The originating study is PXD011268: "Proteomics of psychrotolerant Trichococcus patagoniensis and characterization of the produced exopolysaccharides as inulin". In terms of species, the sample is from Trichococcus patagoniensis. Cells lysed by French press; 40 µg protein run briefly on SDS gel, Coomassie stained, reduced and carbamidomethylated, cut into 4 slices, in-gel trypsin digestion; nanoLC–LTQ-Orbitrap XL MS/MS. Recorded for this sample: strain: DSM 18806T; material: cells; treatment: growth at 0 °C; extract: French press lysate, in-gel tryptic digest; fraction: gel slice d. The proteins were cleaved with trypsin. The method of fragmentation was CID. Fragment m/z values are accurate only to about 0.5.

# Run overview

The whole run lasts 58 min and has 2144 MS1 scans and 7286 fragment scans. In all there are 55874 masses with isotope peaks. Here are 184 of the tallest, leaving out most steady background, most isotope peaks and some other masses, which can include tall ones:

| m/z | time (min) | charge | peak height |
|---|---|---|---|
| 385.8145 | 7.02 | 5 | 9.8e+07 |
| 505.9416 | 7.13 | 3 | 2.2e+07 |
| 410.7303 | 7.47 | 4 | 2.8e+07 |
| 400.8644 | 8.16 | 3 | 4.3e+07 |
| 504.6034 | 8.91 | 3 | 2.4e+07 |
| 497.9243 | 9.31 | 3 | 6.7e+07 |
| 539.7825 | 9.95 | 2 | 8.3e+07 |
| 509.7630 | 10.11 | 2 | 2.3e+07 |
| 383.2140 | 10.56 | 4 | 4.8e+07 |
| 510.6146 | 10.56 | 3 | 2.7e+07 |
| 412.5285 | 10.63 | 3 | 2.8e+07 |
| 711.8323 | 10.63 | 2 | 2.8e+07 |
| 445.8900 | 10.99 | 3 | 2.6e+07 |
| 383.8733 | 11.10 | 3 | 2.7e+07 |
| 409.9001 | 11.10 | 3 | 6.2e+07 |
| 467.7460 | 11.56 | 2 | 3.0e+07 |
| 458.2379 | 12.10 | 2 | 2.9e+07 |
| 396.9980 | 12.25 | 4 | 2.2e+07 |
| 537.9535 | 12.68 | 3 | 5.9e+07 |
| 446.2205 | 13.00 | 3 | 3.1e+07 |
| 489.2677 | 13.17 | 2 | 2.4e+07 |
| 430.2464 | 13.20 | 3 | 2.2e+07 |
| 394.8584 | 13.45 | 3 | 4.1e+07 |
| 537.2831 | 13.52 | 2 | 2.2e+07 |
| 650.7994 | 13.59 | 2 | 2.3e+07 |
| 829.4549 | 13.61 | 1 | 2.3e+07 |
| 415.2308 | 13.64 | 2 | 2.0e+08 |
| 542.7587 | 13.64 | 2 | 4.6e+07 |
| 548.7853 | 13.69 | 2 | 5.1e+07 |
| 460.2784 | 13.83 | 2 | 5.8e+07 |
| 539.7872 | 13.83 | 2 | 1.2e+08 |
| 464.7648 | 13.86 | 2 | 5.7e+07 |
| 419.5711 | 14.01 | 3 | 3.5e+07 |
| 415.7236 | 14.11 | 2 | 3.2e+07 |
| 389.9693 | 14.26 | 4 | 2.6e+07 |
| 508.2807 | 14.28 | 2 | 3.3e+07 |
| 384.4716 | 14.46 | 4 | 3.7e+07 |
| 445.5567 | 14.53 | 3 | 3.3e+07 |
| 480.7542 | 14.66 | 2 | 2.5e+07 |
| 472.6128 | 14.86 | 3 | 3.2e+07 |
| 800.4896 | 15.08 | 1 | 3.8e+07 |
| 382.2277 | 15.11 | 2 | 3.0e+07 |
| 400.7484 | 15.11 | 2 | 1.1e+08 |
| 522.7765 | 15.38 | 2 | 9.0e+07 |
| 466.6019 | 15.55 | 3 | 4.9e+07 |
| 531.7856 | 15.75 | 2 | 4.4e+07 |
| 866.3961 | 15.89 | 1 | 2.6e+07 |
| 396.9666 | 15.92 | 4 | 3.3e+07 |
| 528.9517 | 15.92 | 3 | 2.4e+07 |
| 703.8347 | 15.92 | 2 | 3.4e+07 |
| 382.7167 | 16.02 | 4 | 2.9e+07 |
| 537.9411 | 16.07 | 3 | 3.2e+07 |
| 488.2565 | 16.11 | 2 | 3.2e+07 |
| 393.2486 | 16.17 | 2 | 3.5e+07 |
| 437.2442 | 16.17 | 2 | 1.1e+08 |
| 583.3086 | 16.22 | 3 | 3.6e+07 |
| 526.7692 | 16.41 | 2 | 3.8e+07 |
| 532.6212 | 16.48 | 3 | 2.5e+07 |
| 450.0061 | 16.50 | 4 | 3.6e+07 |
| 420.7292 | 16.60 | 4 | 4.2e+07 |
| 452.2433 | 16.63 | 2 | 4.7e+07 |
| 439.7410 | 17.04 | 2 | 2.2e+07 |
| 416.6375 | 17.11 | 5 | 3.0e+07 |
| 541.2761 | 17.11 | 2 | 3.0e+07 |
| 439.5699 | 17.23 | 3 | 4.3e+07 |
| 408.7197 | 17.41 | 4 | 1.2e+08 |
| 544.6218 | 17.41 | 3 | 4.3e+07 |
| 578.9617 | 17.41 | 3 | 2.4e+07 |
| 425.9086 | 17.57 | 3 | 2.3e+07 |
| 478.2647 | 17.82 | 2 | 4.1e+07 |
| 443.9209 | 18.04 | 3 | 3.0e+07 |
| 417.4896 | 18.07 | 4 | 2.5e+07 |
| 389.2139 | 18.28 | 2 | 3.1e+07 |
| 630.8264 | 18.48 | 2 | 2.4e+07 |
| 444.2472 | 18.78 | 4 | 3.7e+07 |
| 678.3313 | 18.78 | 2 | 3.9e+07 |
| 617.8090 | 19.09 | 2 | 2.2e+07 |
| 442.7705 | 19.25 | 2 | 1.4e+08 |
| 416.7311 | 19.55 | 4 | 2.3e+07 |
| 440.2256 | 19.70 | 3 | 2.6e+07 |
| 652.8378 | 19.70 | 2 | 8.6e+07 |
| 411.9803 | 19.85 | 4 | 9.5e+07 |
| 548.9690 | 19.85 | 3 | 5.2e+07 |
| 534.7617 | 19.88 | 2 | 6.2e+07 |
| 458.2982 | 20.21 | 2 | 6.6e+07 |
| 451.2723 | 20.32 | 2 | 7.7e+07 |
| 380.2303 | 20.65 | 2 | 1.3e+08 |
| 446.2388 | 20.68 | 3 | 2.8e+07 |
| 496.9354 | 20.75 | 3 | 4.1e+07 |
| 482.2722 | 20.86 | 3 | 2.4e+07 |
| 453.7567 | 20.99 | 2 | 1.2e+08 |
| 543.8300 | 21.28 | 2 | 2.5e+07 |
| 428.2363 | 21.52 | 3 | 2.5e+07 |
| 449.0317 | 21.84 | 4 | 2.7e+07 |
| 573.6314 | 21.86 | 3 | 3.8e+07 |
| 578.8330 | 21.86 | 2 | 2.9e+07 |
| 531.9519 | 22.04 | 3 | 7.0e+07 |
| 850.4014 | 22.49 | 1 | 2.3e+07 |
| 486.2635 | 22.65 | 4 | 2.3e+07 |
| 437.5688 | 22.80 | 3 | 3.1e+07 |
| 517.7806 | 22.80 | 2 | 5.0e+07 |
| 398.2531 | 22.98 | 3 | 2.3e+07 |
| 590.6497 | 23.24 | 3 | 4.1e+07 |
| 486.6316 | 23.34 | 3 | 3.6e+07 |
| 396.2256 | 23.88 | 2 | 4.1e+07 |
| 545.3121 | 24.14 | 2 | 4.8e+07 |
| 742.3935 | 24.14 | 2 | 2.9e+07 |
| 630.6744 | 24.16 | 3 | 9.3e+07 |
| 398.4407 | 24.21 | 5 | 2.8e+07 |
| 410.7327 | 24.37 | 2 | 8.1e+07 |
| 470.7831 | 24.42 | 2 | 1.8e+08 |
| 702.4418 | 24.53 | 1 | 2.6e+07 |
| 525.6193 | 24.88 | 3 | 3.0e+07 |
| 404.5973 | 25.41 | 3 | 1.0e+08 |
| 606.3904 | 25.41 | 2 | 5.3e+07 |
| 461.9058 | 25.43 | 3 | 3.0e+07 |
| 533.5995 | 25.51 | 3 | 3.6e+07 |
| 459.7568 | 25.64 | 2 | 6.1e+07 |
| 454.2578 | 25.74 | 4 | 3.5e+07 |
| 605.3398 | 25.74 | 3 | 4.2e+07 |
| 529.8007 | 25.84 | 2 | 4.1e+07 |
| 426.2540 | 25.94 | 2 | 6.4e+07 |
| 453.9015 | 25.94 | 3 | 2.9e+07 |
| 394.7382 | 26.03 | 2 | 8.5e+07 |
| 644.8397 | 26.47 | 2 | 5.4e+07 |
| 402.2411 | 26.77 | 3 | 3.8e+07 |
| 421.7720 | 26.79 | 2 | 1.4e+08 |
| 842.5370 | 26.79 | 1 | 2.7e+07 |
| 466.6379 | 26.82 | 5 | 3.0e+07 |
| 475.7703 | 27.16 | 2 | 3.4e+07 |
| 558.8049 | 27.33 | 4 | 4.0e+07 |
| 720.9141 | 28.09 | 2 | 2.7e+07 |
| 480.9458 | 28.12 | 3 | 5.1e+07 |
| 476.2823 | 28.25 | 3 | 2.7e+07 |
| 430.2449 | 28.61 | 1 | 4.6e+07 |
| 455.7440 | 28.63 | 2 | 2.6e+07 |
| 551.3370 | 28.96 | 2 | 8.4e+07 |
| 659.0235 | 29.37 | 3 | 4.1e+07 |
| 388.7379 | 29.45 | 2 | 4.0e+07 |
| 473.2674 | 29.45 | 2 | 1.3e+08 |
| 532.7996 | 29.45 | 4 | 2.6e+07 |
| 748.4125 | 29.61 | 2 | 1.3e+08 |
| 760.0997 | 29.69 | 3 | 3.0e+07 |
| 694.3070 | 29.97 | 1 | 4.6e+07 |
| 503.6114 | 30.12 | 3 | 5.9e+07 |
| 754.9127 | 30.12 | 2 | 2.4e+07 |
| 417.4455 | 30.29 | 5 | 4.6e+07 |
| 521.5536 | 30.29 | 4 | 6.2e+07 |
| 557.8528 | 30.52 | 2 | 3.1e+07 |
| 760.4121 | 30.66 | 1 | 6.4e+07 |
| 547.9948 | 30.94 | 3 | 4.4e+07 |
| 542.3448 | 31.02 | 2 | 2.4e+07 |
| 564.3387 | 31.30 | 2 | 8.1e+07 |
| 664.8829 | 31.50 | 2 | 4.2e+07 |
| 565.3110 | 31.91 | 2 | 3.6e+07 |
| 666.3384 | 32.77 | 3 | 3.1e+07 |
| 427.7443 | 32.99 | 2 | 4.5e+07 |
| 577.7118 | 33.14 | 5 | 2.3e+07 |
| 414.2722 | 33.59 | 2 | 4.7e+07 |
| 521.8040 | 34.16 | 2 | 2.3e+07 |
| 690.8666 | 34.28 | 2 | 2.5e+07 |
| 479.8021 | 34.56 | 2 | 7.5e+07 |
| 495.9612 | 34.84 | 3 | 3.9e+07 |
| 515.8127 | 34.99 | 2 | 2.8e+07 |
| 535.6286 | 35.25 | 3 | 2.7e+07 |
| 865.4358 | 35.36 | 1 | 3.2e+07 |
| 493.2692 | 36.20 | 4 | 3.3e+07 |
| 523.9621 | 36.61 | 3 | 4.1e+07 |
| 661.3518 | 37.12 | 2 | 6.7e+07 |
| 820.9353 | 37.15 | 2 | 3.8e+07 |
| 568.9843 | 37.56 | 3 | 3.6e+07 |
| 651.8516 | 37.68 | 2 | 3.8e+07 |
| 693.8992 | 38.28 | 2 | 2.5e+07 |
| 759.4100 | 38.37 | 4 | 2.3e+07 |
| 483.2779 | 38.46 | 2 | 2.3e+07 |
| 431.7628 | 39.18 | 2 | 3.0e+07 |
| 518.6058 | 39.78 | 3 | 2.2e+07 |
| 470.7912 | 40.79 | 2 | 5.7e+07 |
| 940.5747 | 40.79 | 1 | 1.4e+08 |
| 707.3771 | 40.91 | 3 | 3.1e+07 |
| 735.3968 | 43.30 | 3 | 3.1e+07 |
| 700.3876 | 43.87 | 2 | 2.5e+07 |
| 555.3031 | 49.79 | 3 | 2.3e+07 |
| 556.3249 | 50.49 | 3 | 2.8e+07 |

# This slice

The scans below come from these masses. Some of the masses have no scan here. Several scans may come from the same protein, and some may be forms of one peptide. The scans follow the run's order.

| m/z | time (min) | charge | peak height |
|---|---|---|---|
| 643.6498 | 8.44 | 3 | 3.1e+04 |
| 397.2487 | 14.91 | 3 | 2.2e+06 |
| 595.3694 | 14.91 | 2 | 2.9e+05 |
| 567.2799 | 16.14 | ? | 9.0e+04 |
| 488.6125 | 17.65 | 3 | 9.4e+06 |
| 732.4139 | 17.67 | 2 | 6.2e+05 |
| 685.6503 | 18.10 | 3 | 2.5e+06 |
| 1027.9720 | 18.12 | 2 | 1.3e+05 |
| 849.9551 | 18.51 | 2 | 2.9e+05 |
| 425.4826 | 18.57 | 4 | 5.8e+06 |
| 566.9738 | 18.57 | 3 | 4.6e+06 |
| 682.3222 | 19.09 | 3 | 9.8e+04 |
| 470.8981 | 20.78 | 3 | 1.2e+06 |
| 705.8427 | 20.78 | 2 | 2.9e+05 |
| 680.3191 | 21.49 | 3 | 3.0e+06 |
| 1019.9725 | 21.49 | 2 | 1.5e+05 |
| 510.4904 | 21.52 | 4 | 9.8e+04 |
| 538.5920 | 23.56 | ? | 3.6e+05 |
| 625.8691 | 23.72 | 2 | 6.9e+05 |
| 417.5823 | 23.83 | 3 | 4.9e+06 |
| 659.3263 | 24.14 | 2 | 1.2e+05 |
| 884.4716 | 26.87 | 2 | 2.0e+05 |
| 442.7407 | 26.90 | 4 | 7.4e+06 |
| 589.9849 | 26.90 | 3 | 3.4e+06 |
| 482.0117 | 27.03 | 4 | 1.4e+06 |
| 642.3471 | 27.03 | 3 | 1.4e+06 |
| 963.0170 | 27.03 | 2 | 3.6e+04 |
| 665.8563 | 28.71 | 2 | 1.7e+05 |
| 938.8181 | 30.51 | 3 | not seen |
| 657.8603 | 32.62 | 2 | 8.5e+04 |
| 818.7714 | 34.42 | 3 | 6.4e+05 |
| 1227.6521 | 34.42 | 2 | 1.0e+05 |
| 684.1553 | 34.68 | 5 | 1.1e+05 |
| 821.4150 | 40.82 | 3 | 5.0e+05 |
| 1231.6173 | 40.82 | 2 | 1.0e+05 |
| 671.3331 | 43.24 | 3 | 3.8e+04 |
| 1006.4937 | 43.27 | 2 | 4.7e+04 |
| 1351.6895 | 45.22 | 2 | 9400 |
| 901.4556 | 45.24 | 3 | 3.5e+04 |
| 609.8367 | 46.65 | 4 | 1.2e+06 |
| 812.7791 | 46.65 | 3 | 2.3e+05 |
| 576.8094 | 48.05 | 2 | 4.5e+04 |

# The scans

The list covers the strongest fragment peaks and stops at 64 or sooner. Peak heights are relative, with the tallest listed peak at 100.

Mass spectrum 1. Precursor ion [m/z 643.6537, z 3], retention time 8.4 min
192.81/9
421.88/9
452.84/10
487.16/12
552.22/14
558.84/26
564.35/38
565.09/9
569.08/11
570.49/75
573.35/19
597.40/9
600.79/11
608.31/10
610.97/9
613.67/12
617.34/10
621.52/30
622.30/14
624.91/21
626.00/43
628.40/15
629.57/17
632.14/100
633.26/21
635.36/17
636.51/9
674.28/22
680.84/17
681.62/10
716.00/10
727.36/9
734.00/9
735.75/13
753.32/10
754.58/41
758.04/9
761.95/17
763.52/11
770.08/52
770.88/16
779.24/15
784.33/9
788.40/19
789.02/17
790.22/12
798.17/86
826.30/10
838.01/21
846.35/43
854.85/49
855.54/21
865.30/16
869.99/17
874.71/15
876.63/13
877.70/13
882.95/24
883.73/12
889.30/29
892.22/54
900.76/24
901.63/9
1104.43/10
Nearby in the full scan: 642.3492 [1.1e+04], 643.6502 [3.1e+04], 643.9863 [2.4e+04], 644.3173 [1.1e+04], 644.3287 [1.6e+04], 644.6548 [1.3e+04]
Identified fragments: 569.08 is b5, 570.49 is y15+++, 573.35 is y5, 624.91 is y16+++, 628.40 is b11++, 674.28 is y6, 680.84 is y12++, 735.75 is b13++, 754.58 is y13++, 779.24 is b14++, 788.40 is y7, 798.17 is y14++, 854.85 is y15++, 889.30 is y8, 892.22 is b16++, 1104.43 is y10
Suggested sequence: GYNSFKKSQTNTNSPQK
Chance of being right: 0.99
From: Small ribosomal subunit protein uS12 (rpsL, A0A2T5IPA5)

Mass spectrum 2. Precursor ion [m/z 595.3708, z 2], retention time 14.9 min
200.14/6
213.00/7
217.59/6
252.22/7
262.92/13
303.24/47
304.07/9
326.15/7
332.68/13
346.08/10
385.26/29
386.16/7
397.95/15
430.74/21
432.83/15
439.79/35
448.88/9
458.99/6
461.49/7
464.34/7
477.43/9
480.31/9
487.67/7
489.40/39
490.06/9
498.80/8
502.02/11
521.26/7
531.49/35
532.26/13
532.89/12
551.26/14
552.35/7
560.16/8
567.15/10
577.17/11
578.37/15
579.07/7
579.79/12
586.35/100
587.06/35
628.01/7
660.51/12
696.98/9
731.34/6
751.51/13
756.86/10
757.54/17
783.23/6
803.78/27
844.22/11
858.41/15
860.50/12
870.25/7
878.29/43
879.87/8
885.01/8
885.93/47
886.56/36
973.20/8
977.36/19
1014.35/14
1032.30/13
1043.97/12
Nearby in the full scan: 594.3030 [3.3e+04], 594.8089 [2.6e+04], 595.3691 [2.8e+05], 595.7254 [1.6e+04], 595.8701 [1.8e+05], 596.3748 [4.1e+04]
Identified fragments: 200.14 is y2-H2O, 213.00 is b2, 346.08 is y3, 439.79 is y8++, 458.99 is b4, 489.40 is y9++, 586.35 is parent-H2O++, 587.06 is parent-NH3++, 731.34 is y7, 844.22 is b8, 878.29 is y8, 977.36 is y9
Suggested sequence: VLVFAKGEKAK
Chance of being right: 0.99
From: Large ribosomal subunit protein uL1 (rplA, A0A2T5IJB3)

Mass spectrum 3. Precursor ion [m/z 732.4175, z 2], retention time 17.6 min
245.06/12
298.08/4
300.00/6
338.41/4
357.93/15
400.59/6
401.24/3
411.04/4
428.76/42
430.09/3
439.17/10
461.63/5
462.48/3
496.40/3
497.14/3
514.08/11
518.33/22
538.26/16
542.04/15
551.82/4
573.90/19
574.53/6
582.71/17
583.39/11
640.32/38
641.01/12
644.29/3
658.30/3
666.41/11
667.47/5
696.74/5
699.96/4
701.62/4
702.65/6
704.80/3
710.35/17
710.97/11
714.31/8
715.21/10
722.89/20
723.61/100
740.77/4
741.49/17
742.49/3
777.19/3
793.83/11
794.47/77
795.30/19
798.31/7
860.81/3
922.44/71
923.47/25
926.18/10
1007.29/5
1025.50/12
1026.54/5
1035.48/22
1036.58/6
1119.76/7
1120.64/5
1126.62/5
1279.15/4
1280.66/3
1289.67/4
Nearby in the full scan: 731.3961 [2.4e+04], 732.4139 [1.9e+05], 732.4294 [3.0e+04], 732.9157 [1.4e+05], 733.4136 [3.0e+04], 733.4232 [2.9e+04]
Identified fragments: 300.00 is b3, 401.24 is a4, 411.04 is b4-H2O, 439.17 is y3, 514.08 is a5, 518.33 is y9++, 538.26 is y4, 542.04 is b5, 573.90 is y10-H2O++, 582.71 is y10++, 640.32 is y11++, 666.41 is y5, 667.47 is y5 isotope, 723.61 is parent-H2O++, 741.49 is b7, 742.49 is b7 isotope, 794.47 is y7, 795.30 is y7 isotope, 798.31 is b8, 922.44 is y8, 923.47 is y8 isotope, 1025.50 is b10, 1026.54 is b10 isotope, 1035.48 is y9, 1036.58 is y9 isotope, 1126.62 is b11, 1289.67 is b12
Suggested sequence: AIDEIKAGKVTYR
Chance of being right: 0.99
From: Large ribosomal subunit protein uL1 (rplA, A0A2T5IJB3)

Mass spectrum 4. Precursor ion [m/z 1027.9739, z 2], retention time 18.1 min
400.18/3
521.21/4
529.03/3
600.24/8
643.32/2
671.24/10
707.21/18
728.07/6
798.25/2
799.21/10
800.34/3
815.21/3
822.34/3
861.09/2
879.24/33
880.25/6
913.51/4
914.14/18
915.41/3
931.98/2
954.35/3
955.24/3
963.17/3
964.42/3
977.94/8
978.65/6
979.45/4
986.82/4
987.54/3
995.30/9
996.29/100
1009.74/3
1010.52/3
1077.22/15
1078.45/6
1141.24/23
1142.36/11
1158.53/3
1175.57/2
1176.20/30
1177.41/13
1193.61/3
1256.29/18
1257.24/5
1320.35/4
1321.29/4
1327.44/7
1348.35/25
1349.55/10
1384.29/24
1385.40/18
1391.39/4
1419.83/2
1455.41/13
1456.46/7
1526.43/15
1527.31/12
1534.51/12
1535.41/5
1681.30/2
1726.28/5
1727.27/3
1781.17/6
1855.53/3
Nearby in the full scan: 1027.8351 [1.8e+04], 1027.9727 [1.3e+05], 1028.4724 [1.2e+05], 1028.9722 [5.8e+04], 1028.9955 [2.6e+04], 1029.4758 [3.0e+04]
Identified fragments: 400.18 is b4, 521.21 is y4, 529.03 is b5, 600.24 is b6, 643.32 is a7, 671.24 is b7, 707.21 is y6, 799.21 is b9, 800.34 is b9 isotope, 822.34 is y7, 861.09 is y8-H2O, 879.24 is y8, 880.25 is y8 isotope, 914.14 is b10, 1077.22 is b11, 1141.24 is y10, 1142.36 is y10 isotope, 1176.20 is b12, 1256.29 is y11, 1257.24 is y11 isotope, 1320.35 is a14, 1327.44 is y12, 1348.35 is b14, 1384.29 is y13, 1385.40 is y13 isotope, 1391.39 is a15, 1455.41 is y14, 1456.46 is y14 isotope, 1526.43 is y15, 1527.31 is y15 isotope, 1534.51 is b16, 1535.41 is b16 isotope, 1681.30 is b17, 1855.53 is y18
Suggested sequence: AKEAEAAGADYVGDADM[Oxidation]VQK
Chance of being right: 0.99
From: Large ribosomal subunit protein uL1 (rplA, A0A2T5IJB3)

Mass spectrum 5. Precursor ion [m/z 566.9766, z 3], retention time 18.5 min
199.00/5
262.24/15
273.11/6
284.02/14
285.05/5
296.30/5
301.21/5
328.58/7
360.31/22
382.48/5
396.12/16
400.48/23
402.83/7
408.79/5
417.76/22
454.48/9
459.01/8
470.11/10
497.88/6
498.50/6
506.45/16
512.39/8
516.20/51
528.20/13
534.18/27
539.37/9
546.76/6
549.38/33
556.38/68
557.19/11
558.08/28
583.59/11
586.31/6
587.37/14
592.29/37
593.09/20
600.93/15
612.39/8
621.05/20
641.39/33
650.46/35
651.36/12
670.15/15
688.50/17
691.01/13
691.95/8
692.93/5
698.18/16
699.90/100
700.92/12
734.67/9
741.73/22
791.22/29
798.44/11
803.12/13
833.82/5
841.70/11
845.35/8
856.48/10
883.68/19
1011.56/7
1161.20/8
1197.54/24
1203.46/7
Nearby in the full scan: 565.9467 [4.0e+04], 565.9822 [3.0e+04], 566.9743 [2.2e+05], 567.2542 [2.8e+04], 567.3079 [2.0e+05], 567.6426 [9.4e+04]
Identified fragments: 273.11 is a2, 301.21 is b2, 328.58 is b5++, 360.31 is y3, 400.48 is b3, 459.01 is y9++, 506.45 is b9++, 516.20 is y5, 583.59 is b11-H2O++, 587.37 is y6, 592.29 is b11++, 600.93 is y12++, 621.05 is b12++, 650.46 is y13++, 688.50 is y7, 691.01 is y14-H2O++, 699.90 is y14++, 1011.56 is b9
Suggested sequence: YHVVRGALDTAGVANR
Chance of being right: 0.99
From: Small ribosomal subunit protein uS12 (rpsL, A0A2T5IPA5)

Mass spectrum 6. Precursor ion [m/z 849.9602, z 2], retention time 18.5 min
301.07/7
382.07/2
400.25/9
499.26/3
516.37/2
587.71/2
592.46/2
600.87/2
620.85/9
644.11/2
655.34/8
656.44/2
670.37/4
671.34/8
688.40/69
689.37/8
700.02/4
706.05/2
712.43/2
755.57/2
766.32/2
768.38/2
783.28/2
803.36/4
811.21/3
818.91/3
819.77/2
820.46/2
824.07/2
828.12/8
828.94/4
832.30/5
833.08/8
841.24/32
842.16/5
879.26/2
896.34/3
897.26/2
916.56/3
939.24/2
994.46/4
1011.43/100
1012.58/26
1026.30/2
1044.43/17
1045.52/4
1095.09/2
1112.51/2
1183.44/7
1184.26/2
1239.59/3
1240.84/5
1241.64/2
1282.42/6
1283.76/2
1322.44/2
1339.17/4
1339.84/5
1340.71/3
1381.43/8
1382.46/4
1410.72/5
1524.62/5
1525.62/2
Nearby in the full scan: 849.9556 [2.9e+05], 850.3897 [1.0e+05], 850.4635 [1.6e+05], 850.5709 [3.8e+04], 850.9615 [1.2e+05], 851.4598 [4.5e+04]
The same neutral mass as scan 5, in a different charge state and at about the same time. The peaks in common include that scan's b2, b3, b9, b12++, y5, y7 and y14++.
Identified fragments: 301.07 is b2, 400.25 is b3, 516.37 is y5, 620.85 is b12++, 655.34 is b5, 656.44 is b5 isotope, 671.34 is y7-NH3, 688.40 is y7, 689.37 is y7 isotope, 700.02 is y14++, 712.43 is b6, 766.32 is b7-NH3, 768.38 is y15++, 783.28 is b7, 803.36 is y8, 841.24 is parent-H2O++, 896.34 is b8, 897.26 is b8 isotope, 916.56 is y9, 994.46 is b9-NH3, 1011.43 is b9, 1012.58 is b9 isotope, 1044.43 is y11, 1045.52 is y11 isotope, 1112.51 is b10, 1339.84 is b13, 1340.71 is b13 isotope, 1410.72 is b14, 1524.62 is b15, 1525.62 is b15 isotope
Suggested sequence: YHVVRGALDTAGVANR
Chance of being right: 0.99
From: Small ribosomal subunit protein uS12 (rpsL, A0A2T5IPA5)

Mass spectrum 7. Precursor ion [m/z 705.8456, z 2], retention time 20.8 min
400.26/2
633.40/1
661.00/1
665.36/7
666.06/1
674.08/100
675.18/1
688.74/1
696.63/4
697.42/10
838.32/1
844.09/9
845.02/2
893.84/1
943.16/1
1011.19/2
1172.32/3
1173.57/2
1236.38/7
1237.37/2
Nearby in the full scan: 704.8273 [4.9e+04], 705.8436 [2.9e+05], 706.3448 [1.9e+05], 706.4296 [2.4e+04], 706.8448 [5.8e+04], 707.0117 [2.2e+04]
Identified fragments: 674.08 is b5-NH3, 675.18 is b5-NH3 isotope, 696.63 is parent-H2O++, 838.32 is b6
Suggested sequence: RNEQYM[Oxidation]LGLDR
Chance of being right: 0.90
From: Putative membrane-anchored protein (C8U37_1138, A0A2T5III2)

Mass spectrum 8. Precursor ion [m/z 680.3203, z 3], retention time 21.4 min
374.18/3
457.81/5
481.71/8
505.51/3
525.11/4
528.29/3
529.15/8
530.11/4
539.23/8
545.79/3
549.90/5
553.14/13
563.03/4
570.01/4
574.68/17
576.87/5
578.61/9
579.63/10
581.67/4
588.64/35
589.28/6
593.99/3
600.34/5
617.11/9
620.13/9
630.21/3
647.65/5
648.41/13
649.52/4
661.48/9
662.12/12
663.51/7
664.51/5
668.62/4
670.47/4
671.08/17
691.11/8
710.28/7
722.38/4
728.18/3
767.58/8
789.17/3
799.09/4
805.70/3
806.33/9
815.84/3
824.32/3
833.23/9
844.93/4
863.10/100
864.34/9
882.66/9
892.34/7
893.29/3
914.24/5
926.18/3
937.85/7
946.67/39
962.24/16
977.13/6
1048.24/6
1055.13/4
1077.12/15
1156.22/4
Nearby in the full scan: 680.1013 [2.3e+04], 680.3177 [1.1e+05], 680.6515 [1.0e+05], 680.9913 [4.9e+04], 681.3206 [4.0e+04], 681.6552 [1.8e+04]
Relative to scan 4, this peptide measures about 15.99 Da lighter. The peaks in common include that scan's b5, b7, b9, b10 and b11. Moved by the same mass: scan 4's y6 to 691.11, y7 to 806.33, y8 to 863.10.
Identified fragments: 374.18 is y3, 481.71 is y9++, 529.15 is b5, 539.23 is b11++, 563.03 is y10++, 579.63 is b12-H2O++, 588.64 is b12++, 617.11 is b13++, 620.13 is y5, 671.08 is b7, 691.11 is y6, 728.18 is b8, 789.17 is y7-NH3, 799.09 is b9, 806.33 is y7, 833.23 is b17++, 863.10 is y8, 882.66 is b18++, 914.24 is b10, 946.67 is b19++, 962.24 is y9, 1077.12 is b11
Suggested sequence: AKEAEAAGADYVGDADMVQK
Chance of being right: 0.99
From: Large ribosomal subunit protein uL1 (rplA, A0A2T5IJB3)

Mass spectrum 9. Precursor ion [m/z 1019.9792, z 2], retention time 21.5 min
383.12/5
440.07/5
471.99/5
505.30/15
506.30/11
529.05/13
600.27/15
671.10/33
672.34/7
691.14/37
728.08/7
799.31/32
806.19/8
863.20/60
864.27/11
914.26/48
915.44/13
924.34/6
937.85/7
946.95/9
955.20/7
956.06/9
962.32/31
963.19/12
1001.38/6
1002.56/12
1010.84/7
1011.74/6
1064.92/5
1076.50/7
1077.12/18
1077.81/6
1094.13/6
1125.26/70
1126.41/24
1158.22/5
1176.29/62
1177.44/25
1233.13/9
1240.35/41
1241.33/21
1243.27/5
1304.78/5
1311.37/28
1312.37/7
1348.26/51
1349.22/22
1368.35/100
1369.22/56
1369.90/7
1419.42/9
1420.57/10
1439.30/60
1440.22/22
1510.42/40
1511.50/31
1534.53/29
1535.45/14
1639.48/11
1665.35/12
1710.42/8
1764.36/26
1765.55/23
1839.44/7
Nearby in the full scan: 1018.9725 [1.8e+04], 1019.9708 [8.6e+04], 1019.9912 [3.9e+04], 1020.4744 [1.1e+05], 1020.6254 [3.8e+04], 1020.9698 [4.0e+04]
The same neutral mass as scan 8, in a different charge state and at about the same time. Recurring here: scan 8's b9, b10, b11, b19++, y6, y7, y8 and y9.
Identified fragments: 383.12 is b4-NH3, 529.05 is b5, 600.27 is b6, 671.10 is b7, 691.14 is y6, 728.08 is b8, 799.31 is b9, 806.19 is y7, 863.20 is y8, 864.27 is y8 isotope, 914.26 is b10, 915.44 is b10 isotope, 946.95 is b19++, 962.32 is y9, 963.19 is y9 isotope, 1010.84 is parent-H2O++, 1077.12 is b11, 1125.26 is y10, 1126.41 is y10 isotope, 1158.22 is b12-H2O, 1176.29 is b12, 1177.44 is b12 isotope, 1240.35 is y11, 1241.33 is y11 isotope, 1311.37 is y12, 1312.37 is y12 isotope, 1348.26 is b14, 1349.22 is b14 isotope, 1368.35 is y13, 1369.22 is y13 isotope, 1419.42 is b15, 1420.57 is b15 isotope, 1439.30 is y14, 1440.22 is y14 isotope, 1510.42 is y15, 1511.50 is y15 isotope, 1534.53 is b16, 1535.45 is b16 isotope, 1639.48 is y16, 1665.35 is b17, 1710.42 is y17, 1839.44 is y18
Suggested sequence: AKEAEAAGADYVGDADMVQK
Chance of being right: 0.99
From: Large ribosomal subunit protein uL1 (rplA, A0A2T5IJB3)

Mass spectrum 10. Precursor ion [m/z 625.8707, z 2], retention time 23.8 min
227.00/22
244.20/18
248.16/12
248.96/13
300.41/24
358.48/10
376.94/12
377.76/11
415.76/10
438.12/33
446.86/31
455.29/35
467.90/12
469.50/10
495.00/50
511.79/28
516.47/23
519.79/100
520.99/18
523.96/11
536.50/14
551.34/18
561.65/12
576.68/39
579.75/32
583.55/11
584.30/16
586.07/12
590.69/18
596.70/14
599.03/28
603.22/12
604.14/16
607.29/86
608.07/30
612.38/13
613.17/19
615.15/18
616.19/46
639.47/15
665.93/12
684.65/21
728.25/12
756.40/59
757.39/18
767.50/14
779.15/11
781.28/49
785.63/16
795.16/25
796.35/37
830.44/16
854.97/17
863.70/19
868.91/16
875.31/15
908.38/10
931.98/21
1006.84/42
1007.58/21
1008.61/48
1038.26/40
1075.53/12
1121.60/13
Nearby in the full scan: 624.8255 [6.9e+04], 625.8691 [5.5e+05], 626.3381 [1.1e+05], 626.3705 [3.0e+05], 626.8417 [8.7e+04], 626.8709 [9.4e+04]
Identified fragments: 227.00 is y2-NH3, 244.20 is y2, 455.29 is y4, 519.79 is y10++, 576.68 is y11++, 586.07 is y5, 756.40 is y7, 757.39 is y7 isotope, 796.35 is b8, 1007.58 is b10, 1038.26 is y10
Suggested sequence: VLGPKGLMPNPK
Chance of being right: 0.99
From: Large ribosomal subunit protein uL1 (rplA, A0A2T5IJB3)

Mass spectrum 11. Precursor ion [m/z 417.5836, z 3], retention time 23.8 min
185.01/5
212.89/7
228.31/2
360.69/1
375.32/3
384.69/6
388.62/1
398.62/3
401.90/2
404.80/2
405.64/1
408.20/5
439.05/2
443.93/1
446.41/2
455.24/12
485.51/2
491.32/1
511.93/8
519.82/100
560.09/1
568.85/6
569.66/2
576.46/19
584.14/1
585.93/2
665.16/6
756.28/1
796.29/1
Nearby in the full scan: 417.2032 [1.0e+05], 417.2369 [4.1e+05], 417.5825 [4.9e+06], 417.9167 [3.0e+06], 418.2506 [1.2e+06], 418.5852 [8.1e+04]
The same neutral mass as scan 10, at another charge and at about the same time. Shared peaks include scan 10's b8, y4, y5, y10++ and y11++.
Identified fragments: 185.01 is a2, 212.89 is b2, 384.69 is y11+++, 398.62 is b8++, 455.24 is y4, 519.82 is y10++, 576.46 is y11++, 585.93 is y5, 665.16 is b7, 796.29 is b8
Suggested sequence: VLGPKGLMPNPK
Chance of being right: 0.99
From: Large ribosomal subunit protein uL1 (rplA, A0A2T5IJB3)

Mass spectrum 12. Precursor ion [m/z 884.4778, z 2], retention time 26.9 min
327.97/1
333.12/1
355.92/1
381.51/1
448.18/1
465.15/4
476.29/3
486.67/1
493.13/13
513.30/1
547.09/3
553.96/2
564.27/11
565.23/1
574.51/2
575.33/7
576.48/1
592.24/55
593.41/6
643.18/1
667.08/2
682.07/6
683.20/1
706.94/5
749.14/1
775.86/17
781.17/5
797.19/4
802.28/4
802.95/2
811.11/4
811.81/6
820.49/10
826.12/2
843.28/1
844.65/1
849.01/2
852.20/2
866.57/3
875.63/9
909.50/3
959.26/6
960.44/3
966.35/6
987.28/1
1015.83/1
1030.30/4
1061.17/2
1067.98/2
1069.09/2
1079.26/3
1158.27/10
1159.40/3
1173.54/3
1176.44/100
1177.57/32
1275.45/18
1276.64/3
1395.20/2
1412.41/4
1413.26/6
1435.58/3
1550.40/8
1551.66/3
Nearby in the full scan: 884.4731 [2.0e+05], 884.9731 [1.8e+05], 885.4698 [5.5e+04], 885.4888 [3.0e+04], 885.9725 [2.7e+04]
Identified fragments: 465.15 is a5, 493.13 is b5, 564.27 is a6, 592.24 is b6, 593.41 is b6 isotope, 682.07 is y6, 683.20 is y6 isotope, 706.94 is y13++, 775.86 is b15++, 781.17 is y7, 802.28 is b8, 820.49 is y15++, 875.63 is parent-H2O++, 966.35 is y9, 1079.26 is y10, 1158.27 is y11-H2O, 1173.54 is b12, 1176.44 is y11, 1177.57 is y11 isotope, 1275.45 is y12, 1276.64 is y12 isotope, 1412.41 is y13, 1435.58 is b14, 1550.40 is b15
Suggested sequence: AGNIHVPIGKVSFDDAK
Chance of being right: 0.99
From: Large ribosomal subunit protein uL1 (rplA, A0A2T5IJB3)

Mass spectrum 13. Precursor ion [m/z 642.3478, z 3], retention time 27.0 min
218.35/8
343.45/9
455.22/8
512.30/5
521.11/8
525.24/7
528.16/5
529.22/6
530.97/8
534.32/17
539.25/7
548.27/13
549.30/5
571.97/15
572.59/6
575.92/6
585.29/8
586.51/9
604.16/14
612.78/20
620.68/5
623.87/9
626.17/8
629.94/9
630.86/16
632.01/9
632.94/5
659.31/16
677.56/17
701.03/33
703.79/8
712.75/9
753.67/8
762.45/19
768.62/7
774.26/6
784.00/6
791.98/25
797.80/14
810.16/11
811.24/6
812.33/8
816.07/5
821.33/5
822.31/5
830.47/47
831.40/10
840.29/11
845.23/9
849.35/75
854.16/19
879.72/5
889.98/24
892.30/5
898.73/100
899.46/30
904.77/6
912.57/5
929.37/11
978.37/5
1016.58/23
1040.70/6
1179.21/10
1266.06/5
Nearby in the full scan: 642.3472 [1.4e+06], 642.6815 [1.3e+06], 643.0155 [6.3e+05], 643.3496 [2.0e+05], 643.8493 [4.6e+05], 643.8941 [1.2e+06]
Identified fragments: 455.22 is b8++, 530.97 is b5, 539.25 is b10-H2O++, 548.27 is b10++, 604.16 is b11-NH3++ or b11-H2O++, 612.78 is b11++, 659.31 is b6, 677.56 is b12++, 701.03 is y7, 703.79 is b13-H2O++, 712.75 is b13++, 762.45 is b14++, 791.98 is y15++, 797.80 is b15++, 812.33 is y8-H2O, 830.47 is y8, 831.40 is y8 isotope, 840.29 is y16-H2O++, 845.23 is b16-H2O++, 849.35 is y16++, 854.16 is b16++, 889.98 is b17++ or y17-H2O++, 892.30 is b8-NH3, 898.73 is y17++, 929.37 is y9, 978.37 is b9-H2O, 1016.58 is y10
Suggested sequence: KVDSTKSYSVEEAVALAK
Chance of being right: 0.99
From: Large ribosomal subunit protein uL1 (rplA, A0A2T5IJB3)

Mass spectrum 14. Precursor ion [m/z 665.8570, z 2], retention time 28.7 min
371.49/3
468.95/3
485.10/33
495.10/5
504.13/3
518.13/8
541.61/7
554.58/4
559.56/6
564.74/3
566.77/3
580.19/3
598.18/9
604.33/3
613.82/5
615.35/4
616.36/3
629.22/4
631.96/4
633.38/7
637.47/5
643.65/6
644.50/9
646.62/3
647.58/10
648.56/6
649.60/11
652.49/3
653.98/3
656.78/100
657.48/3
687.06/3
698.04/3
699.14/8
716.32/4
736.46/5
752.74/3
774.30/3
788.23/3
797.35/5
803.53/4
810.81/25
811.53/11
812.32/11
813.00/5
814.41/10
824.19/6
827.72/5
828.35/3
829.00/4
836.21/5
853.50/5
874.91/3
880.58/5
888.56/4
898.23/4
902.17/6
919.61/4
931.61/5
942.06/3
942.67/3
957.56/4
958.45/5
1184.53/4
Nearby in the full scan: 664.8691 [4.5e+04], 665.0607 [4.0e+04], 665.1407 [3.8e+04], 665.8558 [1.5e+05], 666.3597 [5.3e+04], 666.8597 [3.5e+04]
Identified fragments: 485.10 is y4, 598.18 is y5, 631.96 is b5, 656.78 is parent-H2O++, 797.35 is y7-NH3, 814.41 is y7, 828.35 is b7-H2O
Suggested sequence: QM[Oxidation]LQDTLPQLK
Chance of being right: 0.99
From: Metallophosphoesterase (C8U37_10740, A0A2T5ILI5)

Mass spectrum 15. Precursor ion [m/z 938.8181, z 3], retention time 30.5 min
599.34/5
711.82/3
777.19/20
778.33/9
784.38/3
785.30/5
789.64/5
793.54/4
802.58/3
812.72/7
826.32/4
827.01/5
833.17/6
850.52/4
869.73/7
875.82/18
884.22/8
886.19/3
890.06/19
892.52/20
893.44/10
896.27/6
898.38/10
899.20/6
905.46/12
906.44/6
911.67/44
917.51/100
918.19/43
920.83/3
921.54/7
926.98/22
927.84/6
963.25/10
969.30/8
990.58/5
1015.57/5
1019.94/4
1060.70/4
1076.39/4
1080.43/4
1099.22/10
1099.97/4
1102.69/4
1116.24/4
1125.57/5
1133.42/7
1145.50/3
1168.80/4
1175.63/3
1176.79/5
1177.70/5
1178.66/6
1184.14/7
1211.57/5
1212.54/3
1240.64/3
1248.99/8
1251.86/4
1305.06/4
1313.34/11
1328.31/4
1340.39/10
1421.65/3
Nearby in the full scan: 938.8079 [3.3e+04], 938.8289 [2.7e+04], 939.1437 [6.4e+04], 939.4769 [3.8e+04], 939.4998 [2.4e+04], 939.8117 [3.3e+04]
Identified fragments: 777.19 is b6, 778.33 is b6 isotope, 784.38 is y13++, 785.30 is y6, 875.82 is y22+++, 898.38 is y7, 899.20 is y7 isotope, 963.25 is y16++, 969.30 is y8, 1076.39 is y18++, 1099.22 is b18-H2O++, 1133.42 is y19++, 1184.14 is y20++, 1211.57 is y10, 1212.54 is y10 isotope, 1313.34 is y22++, 1340.39 is y11
Suggested sequence: [Acetyl]-M[Oxidation]EETNNIKQTKVENQALWHTLTK
Chance of being right: 0.99
From: Putative membrane-anchored protein (C8U37_1138, A0A2T5III2)

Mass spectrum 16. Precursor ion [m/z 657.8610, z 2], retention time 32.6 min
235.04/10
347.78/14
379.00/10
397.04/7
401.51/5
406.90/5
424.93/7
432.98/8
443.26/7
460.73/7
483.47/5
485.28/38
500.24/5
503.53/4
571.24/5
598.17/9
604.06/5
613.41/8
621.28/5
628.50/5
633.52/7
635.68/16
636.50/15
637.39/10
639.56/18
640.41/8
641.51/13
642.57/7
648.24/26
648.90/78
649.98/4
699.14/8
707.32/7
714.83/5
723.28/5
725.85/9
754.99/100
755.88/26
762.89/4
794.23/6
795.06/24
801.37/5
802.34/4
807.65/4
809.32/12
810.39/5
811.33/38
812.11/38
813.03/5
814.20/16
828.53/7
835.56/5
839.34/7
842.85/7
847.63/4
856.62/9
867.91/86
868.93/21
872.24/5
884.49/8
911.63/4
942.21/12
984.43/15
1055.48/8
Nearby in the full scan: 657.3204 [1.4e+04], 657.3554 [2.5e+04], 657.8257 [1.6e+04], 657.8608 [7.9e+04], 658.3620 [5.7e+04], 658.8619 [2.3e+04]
Against scan 14, this peptide measures about 15.99 Da lighter. The peaks in common include that scan's y4, y5 and y7.
Identified fragments: 485.28 is y4, 598.17 is y5, 648.90 is parent-H2O++, 812.11 is b7-H2O, 813.03 is b7-H2O isotope, 814.20 is y7, 942.21 is y8
Suggested sequence: QMLQDTLPQLK
Chance of being right: 0.98
From: Metallophosphoesterase (C8U37_10740, A0A2T5ILI5)

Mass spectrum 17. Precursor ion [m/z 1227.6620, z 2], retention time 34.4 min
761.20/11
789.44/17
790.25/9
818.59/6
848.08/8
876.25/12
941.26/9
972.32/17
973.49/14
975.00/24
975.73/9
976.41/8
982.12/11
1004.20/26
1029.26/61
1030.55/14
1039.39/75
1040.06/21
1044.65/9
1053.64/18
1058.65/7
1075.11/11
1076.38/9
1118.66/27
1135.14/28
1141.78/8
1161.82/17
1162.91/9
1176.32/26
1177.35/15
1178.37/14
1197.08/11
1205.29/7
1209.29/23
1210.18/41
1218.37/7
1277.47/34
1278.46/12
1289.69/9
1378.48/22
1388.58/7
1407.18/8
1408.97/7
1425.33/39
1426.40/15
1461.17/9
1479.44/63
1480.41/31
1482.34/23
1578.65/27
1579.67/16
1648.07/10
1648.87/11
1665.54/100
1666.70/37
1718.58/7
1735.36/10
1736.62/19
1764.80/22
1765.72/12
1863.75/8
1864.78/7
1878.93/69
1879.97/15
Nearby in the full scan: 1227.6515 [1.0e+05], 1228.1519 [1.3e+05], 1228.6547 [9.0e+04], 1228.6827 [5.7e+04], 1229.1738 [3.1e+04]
Identified fragments: 761.20 is a7, 818.59 is b16++, 848.08 is a8, 876.25 is b8, 972.32 is y10, 1029.26 is y11, 1039.39 is b20++, 1053.64 is y21++, 1076.38 is b10, 1135.14 is y22++, 1176.32 is y12, 1218.37 is parent-H2O++, 1277.47 is y13, 1378.48 is y14, 1425.33 is b13, 1426.40 is b13 isotope, 1479.44 is y15, 1480.41 is y15 isotope, 1482.34 is b14, 1578.65 is y16, 1665.54 is y17, 1666.70 is y17 isotope, 1718.58 is b17-NH3, 1764.80 is y18, 1765.72 is y18 isotope, 1863.75 is b18, 1864.78 is b18 isotope, 1878.93 is y19, 1879.97 is y19 isotope
Suggested sequence: GQYVKNVSVTTTFGPGVKVDASSL
Chance of being right: 0.99
From: Large ribosomal subunit protein uL1 (rplA, A0A2T5IJB3)

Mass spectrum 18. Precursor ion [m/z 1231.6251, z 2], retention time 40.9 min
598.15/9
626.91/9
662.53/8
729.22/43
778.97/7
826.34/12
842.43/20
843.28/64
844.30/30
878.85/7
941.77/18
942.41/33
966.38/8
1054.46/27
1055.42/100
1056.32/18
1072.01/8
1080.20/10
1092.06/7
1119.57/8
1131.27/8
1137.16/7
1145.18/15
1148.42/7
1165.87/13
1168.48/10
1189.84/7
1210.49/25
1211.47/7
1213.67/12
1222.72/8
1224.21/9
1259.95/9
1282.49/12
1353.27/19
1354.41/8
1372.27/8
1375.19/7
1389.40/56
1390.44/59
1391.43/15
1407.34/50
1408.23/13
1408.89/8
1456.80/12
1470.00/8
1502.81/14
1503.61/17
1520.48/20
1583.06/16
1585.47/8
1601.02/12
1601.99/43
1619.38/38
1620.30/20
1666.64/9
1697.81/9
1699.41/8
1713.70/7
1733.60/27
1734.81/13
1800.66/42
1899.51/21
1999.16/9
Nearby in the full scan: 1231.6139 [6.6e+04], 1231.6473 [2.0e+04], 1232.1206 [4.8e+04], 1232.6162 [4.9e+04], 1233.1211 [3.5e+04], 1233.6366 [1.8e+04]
Identified fragments: 729.22 is y7, 843.28 is y8, 844.30 is y8 isotope, 942.41 is y9, 1055.42 is y10, 1056.32 is y10 isotope, 1092.06 is b10-NH3, 1168.48 is y11, 1282.49 is y12, 1353.27 is y13, 1354.41 is y13 isotope, 1389.40 is b13-H2O, 1390.44 is b13-NH3, 1391.43 is b13-NH3 isotope, 1407.34 is b13, 1408.23 is b13 isotope, 1503.61 is b14-NH3, 1520.48 is b14, 1619.38 is b15, 1620.30 is b15 isotope, 1713.70 is y16, 1733.60 is b16, 1800.66 is y17, 1899.51 is y18
Suggested sequence: QLYGTVSEC[Carbamidomethyl]AANILVNPADAEVK
Chance of being right: 0.99
From: Putative membrane-anchored protein (C8U37_1138, A0A2T5III2)

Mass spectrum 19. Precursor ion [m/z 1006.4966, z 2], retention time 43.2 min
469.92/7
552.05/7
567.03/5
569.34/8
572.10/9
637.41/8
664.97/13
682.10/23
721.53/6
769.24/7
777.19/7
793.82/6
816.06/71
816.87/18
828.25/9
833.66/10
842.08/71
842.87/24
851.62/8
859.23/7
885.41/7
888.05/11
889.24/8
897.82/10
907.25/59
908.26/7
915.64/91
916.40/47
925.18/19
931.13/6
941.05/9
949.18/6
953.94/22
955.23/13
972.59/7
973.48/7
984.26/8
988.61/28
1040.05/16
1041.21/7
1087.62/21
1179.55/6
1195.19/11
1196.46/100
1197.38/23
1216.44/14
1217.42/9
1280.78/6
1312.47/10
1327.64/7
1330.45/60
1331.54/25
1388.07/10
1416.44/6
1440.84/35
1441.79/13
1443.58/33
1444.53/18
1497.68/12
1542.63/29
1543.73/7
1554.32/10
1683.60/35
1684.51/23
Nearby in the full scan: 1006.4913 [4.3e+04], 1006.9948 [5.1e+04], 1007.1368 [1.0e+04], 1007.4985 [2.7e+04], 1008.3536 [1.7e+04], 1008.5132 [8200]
Identified fragments: 469.92 is b4, 552.05 is b5-NH3, 569.34 is b5, 572.10 is y5, 682.10 is b6, 816.06 is y7, 816.87 is y7 isotope, 828.25 is y14++, 885.41 is y15++, 907.25 is b8-H2O, 925.18 is b8, 941.05 is y16-H2O++, 955.23 is y8-NH3, 1179.55 is b10-NH3, 1196.46 is b10, 1197.38 is b10 isotope, 1216.44 is y10, 1217.42 is y10 isotope, 1312.47 is y11-H2O, 1330.45 is y11, 1331.54 is y11 isotope, 1440.84 is b12, 1441.79 is b12 isotope, 1443.58 is y12, 1444.53 is y12 isotope, 1497.68 is b13, 1542.63 is y13, 1543.73 is y13 isotope, 1683.60 is b15, 1684.51 is b15 isotope
Suggested sequence: IENIVINEDRPFGGEFY
Chance of being right: 0.99
From: Metallophosphoesterase (C8U37_10740, A0A2T5ILI5)

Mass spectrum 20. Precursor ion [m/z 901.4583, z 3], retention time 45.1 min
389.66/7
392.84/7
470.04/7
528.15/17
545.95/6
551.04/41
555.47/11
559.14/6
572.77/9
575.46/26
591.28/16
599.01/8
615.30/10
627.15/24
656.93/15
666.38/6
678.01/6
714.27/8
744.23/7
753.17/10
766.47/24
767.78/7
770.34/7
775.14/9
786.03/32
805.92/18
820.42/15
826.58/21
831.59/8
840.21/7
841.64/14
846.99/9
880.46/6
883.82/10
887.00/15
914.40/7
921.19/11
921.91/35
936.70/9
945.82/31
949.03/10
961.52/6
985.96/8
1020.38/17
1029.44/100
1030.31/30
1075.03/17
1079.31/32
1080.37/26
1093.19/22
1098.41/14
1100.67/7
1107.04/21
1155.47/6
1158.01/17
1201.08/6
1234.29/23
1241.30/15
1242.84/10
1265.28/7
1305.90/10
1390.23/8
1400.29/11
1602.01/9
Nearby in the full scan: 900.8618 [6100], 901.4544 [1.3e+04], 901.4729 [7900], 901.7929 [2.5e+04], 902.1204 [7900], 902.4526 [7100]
Identified fragments: 528.15 is b5-H2O, 551.04 is y10++, 615.30 is y5-NH3, 656.93 is y12++, 770.34 is y14++, 805.92 is y15++, 841.64 is y16++, 921.91 is y17++, 985.96 is y18++, 1029.44 is y19++, 1079.31 is y20++, 1158.01 is y22++
Suggested sequence: [Gln->pyro-Glu]-QLYGTVSEC[Carbamidomethyl]AANILVNPADAEVKTR
Chance of being right: 0.90
From: Putative membrane-anchored protein (C8U37_1138, A0A2T5III2)

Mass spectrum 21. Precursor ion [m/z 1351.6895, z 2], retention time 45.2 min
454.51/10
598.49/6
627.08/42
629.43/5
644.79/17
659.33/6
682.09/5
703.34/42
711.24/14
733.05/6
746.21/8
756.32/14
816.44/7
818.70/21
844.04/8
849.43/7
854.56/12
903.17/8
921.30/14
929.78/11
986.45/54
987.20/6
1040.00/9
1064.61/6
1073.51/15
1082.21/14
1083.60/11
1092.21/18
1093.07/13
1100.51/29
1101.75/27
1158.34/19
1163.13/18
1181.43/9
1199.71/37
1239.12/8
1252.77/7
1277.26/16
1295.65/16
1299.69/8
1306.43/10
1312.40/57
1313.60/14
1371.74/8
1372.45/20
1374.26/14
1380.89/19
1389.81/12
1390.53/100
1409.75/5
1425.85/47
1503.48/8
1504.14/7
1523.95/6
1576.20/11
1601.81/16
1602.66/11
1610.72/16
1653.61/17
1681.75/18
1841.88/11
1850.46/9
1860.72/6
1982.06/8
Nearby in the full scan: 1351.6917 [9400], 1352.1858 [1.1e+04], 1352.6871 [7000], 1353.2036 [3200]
Identified fragments: 627.08 is b6-H2O, 703.34 is y6, 921.30 is y17++, 986.45 is y9, 1064.61 is a10, 1092.21 is b10, 1093.07 is b10 isotope, 1100.51 is y10, 1158.34 is y22++, 1181.43 is y11-H2O, 1199.71 is y11, 1277.26 is b12, 1295.65 is y12-NH3, 1312.40 is y12, 1313.60 is y12 isotope, 1372.45 is b13-H2O, 1390.53 is b13, 1425.85 is y13, 1503.48 is b14, 1610.72 is y15, 1681.75 is y16, 1841.88 is y17, 1982.06 is b19-H2O
Suggested sequence: [Gln->pyro-Glu]-QLYGTVSEC[Carbamidomethyl]AANILVNPADAEVKTR
Chance of being right: 0.99
From: Putative membrane-anchored protein (C8U37_1138, A0A2T5III2)

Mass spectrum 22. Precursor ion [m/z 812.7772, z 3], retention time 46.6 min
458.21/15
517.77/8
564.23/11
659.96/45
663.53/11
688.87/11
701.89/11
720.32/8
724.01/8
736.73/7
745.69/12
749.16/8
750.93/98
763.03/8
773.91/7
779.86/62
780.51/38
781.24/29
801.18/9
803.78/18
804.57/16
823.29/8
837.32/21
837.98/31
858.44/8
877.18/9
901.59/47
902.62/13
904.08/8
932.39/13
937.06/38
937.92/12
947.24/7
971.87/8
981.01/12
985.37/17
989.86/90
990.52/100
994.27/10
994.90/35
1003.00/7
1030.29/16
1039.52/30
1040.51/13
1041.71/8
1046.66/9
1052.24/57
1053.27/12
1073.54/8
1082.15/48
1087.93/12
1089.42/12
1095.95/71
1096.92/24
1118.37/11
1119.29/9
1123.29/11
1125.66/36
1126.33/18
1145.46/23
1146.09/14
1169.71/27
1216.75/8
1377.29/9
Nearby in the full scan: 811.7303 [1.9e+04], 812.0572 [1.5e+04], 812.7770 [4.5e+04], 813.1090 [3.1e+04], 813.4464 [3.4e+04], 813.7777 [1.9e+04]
Identified fragments: 458.21 is y4, 564.23 is b5, 659.96 is y11++, 663.53 is y17+++, 701.89 is y18+++, 750.93 is y19+++, 773.91 is y20-H2O+++, 779.86 is y20+++, 781.24 is y13++, 858.44 is b8-H2O, 901.59 is y8 or y15++, 932.39 is b16++, 937.06 is y16++, 981.01 is b17-H2O++, 989.86 is b17++, 994.90 is y17++, 1039.52 is b18++, 1052.24 is y18++, 1095.95 is b19++, 1125.66 is y19++, 1145.46 is b20++
Suggested sequence: VSFDDAKLLENFRTINDVIVK
Chance of being right: 0.99
From: Large ribosomal subunit protein uL1 (rplA, A0A2T5IJB3)

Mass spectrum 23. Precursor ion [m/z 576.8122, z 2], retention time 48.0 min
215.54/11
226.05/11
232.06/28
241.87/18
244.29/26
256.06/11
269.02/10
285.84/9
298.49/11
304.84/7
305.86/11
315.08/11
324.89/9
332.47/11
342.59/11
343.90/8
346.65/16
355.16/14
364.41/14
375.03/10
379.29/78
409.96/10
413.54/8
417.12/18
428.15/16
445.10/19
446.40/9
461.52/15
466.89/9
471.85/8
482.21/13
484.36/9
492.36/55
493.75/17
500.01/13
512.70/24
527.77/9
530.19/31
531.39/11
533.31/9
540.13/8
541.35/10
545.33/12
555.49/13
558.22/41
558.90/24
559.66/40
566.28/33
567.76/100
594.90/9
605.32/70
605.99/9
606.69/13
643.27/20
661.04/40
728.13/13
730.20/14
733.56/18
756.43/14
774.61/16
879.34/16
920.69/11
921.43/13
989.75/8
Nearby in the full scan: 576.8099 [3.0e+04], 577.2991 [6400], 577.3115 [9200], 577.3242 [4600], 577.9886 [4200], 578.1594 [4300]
Identified fragments: none made
Suggested sequence: unidentified

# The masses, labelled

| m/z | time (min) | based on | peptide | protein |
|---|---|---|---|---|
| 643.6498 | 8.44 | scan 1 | GYNSFKKSQTNTNSPQK | rpsL |
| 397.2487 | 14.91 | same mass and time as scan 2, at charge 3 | VLVFAKGEKAK | rplA |
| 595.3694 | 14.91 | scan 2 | VLVFAKGEKAK | rplA |
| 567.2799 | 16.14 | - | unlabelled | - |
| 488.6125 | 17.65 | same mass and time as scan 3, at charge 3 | AIDEIKAGKVTYR | rplA |
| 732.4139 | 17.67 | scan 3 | AIDEIKAGKVTYR | rplA |
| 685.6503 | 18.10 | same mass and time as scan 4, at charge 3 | AKEAEAAGADYVGDADM[Oxidation]VQK | rplA |
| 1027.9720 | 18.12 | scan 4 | AKEAEAAGADYVGDADM[Oxidation]VQK | rplA |
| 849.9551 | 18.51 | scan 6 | YHVVRGALDTAGVANR | rpsL |
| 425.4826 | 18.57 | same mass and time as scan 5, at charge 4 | YHVVRGALDTAGVANR | rpsL |
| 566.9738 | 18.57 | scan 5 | YHVVRGALDTAGVANR | rpsL |
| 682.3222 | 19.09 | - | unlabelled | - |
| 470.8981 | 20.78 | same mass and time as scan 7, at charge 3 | RNEQYM[Oxidation]LGLDR | Putative membrane-anchored protein (A0A2T5III2) |
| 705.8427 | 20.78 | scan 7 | RNEQYM[Oxidation]LGLDR | Putative membrane-anchored protein (A0A2T5III2) |
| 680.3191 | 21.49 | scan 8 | AKEAEAAGADYVGDADMVQK | rplA |
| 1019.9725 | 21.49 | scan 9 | AKEAEAAGADYVGDADMVQK | rplA |
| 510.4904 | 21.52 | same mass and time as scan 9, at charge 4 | AKEAEAAGADYVGDADMVQK | rplA |
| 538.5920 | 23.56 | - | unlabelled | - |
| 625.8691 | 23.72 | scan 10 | VLGPKGLMPNPK | rplA |
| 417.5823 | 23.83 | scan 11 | VLGPKGLMPNPK | rplA |
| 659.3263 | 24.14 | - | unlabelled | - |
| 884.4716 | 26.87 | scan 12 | AGNIHVPIGKVSFDDAK | rplA |
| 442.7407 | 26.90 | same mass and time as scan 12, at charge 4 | AGNIHVPIGKVSFDDAK | rplA |
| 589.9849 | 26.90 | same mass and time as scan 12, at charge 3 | AGNIHVPIGKVSFDDAK | rplA |
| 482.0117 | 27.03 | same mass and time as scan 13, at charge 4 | KVDSTKSYSVEEAVALAK | rplA |
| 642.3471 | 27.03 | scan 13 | KVDSTKSYSVEEAVALAK | rplA |
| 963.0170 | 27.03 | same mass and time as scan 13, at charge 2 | KVDSTKSYSVEEAVALAK | rplA |
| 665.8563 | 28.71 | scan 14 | QM[Oxidation]LQDTLPQLK | Metallophosphoesterase (A0A2T5ILI5) |
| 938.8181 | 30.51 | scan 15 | [Acetyl]-M[Oxidation]EETNNIKQTKVENQALWHTLTK | Putative membrane-anchored protein (A0A2T5III2) |
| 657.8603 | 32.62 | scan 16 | QMLQDTLPQLK | Metallophosphoesterase (A0A2T5ILI5) |
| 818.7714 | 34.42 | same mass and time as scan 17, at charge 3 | GQYVKNVSVTTTFGPGVKVDASSL | rplA |
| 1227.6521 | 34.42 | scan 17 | GQYVKNVSVTTTFGPGVKVDASSL | rplA |
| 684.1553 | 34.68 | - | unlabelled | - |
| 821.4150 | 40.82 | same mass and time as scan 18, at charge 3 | QLYGTVSEC[Carbamidomethyl]AANILVNPADAEVK | Putative membrane-anchored protein (A0A2T5III2) |
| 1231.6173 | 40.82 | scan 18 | QLYGTVSEC[Carbamidomethyl]AANILVNPADAEVK | Putative membrane-anchored protein (A0A2T5III2) |
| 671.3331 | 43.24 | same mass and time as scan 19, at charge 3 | IENIVINEDRPFGGEFY | Metallophosphoesterase (A0A2T5ILI5) |
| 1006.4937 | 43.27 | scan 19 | IENIVINEDRPFGGEFY | Metallophosphoesterase (A0A2T5ILI5) |
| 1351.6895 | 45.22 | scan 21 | [Gln->pyro-Glu]-QLYGTVSEC[Carbamidomethyl]AANILVNPADAEVKTR | Putative membrane-anchored protein (A0A2T5III2) |
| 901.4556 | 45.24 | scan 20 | [Gln->pyro-Glu]-QLYGTVSEC[Carbamidomethyl]AANILVNPADAEVKTR | Putative membrane-anchored protein (A0A2T5III2) |
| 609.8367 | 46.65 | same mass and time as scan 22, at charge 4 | VSFDDAKLLENFRTINDVIVK | rplA |
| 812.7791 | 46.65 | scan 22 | VSFDDAKLLENFRTINDVIVK | rplA |
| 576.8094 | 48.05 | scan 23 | unlabelled | - |

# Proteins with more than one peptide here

- Scans 1, 5 and 6: 2 peptides of Small ribosomal subunit protein uS12 (rpsL, A0A2T5IPA5). These scans cover residues 27-43 and 108-123 of its 138 residues.
- Scans 2, 3, 4, 8, 9, 10, 11, 12, 13, 17 and 22: 8 peptides of Large ribosomal subunit protein uL1 (rplA, A0A2T5IJB3). These scans cover residues 14-31, 75-103, 130-141, 152-164, 168-198 and 206-229 of its 229 residues.
- Scans 7, 15, 18, 20 and 21: 4 peptides of Putative membrane-anchored protein (C8U37_1138, A0A2T5III2). These scans cover residues 1-34 and 69-93 of its 228 residues.
- Scans 14, 16 and 19: 2 peptides of Metallophosphoesterase (C8U37_10740, A0A2T5ILI5). These scans cover residues 16-26 and 252-268 of its 268 residues.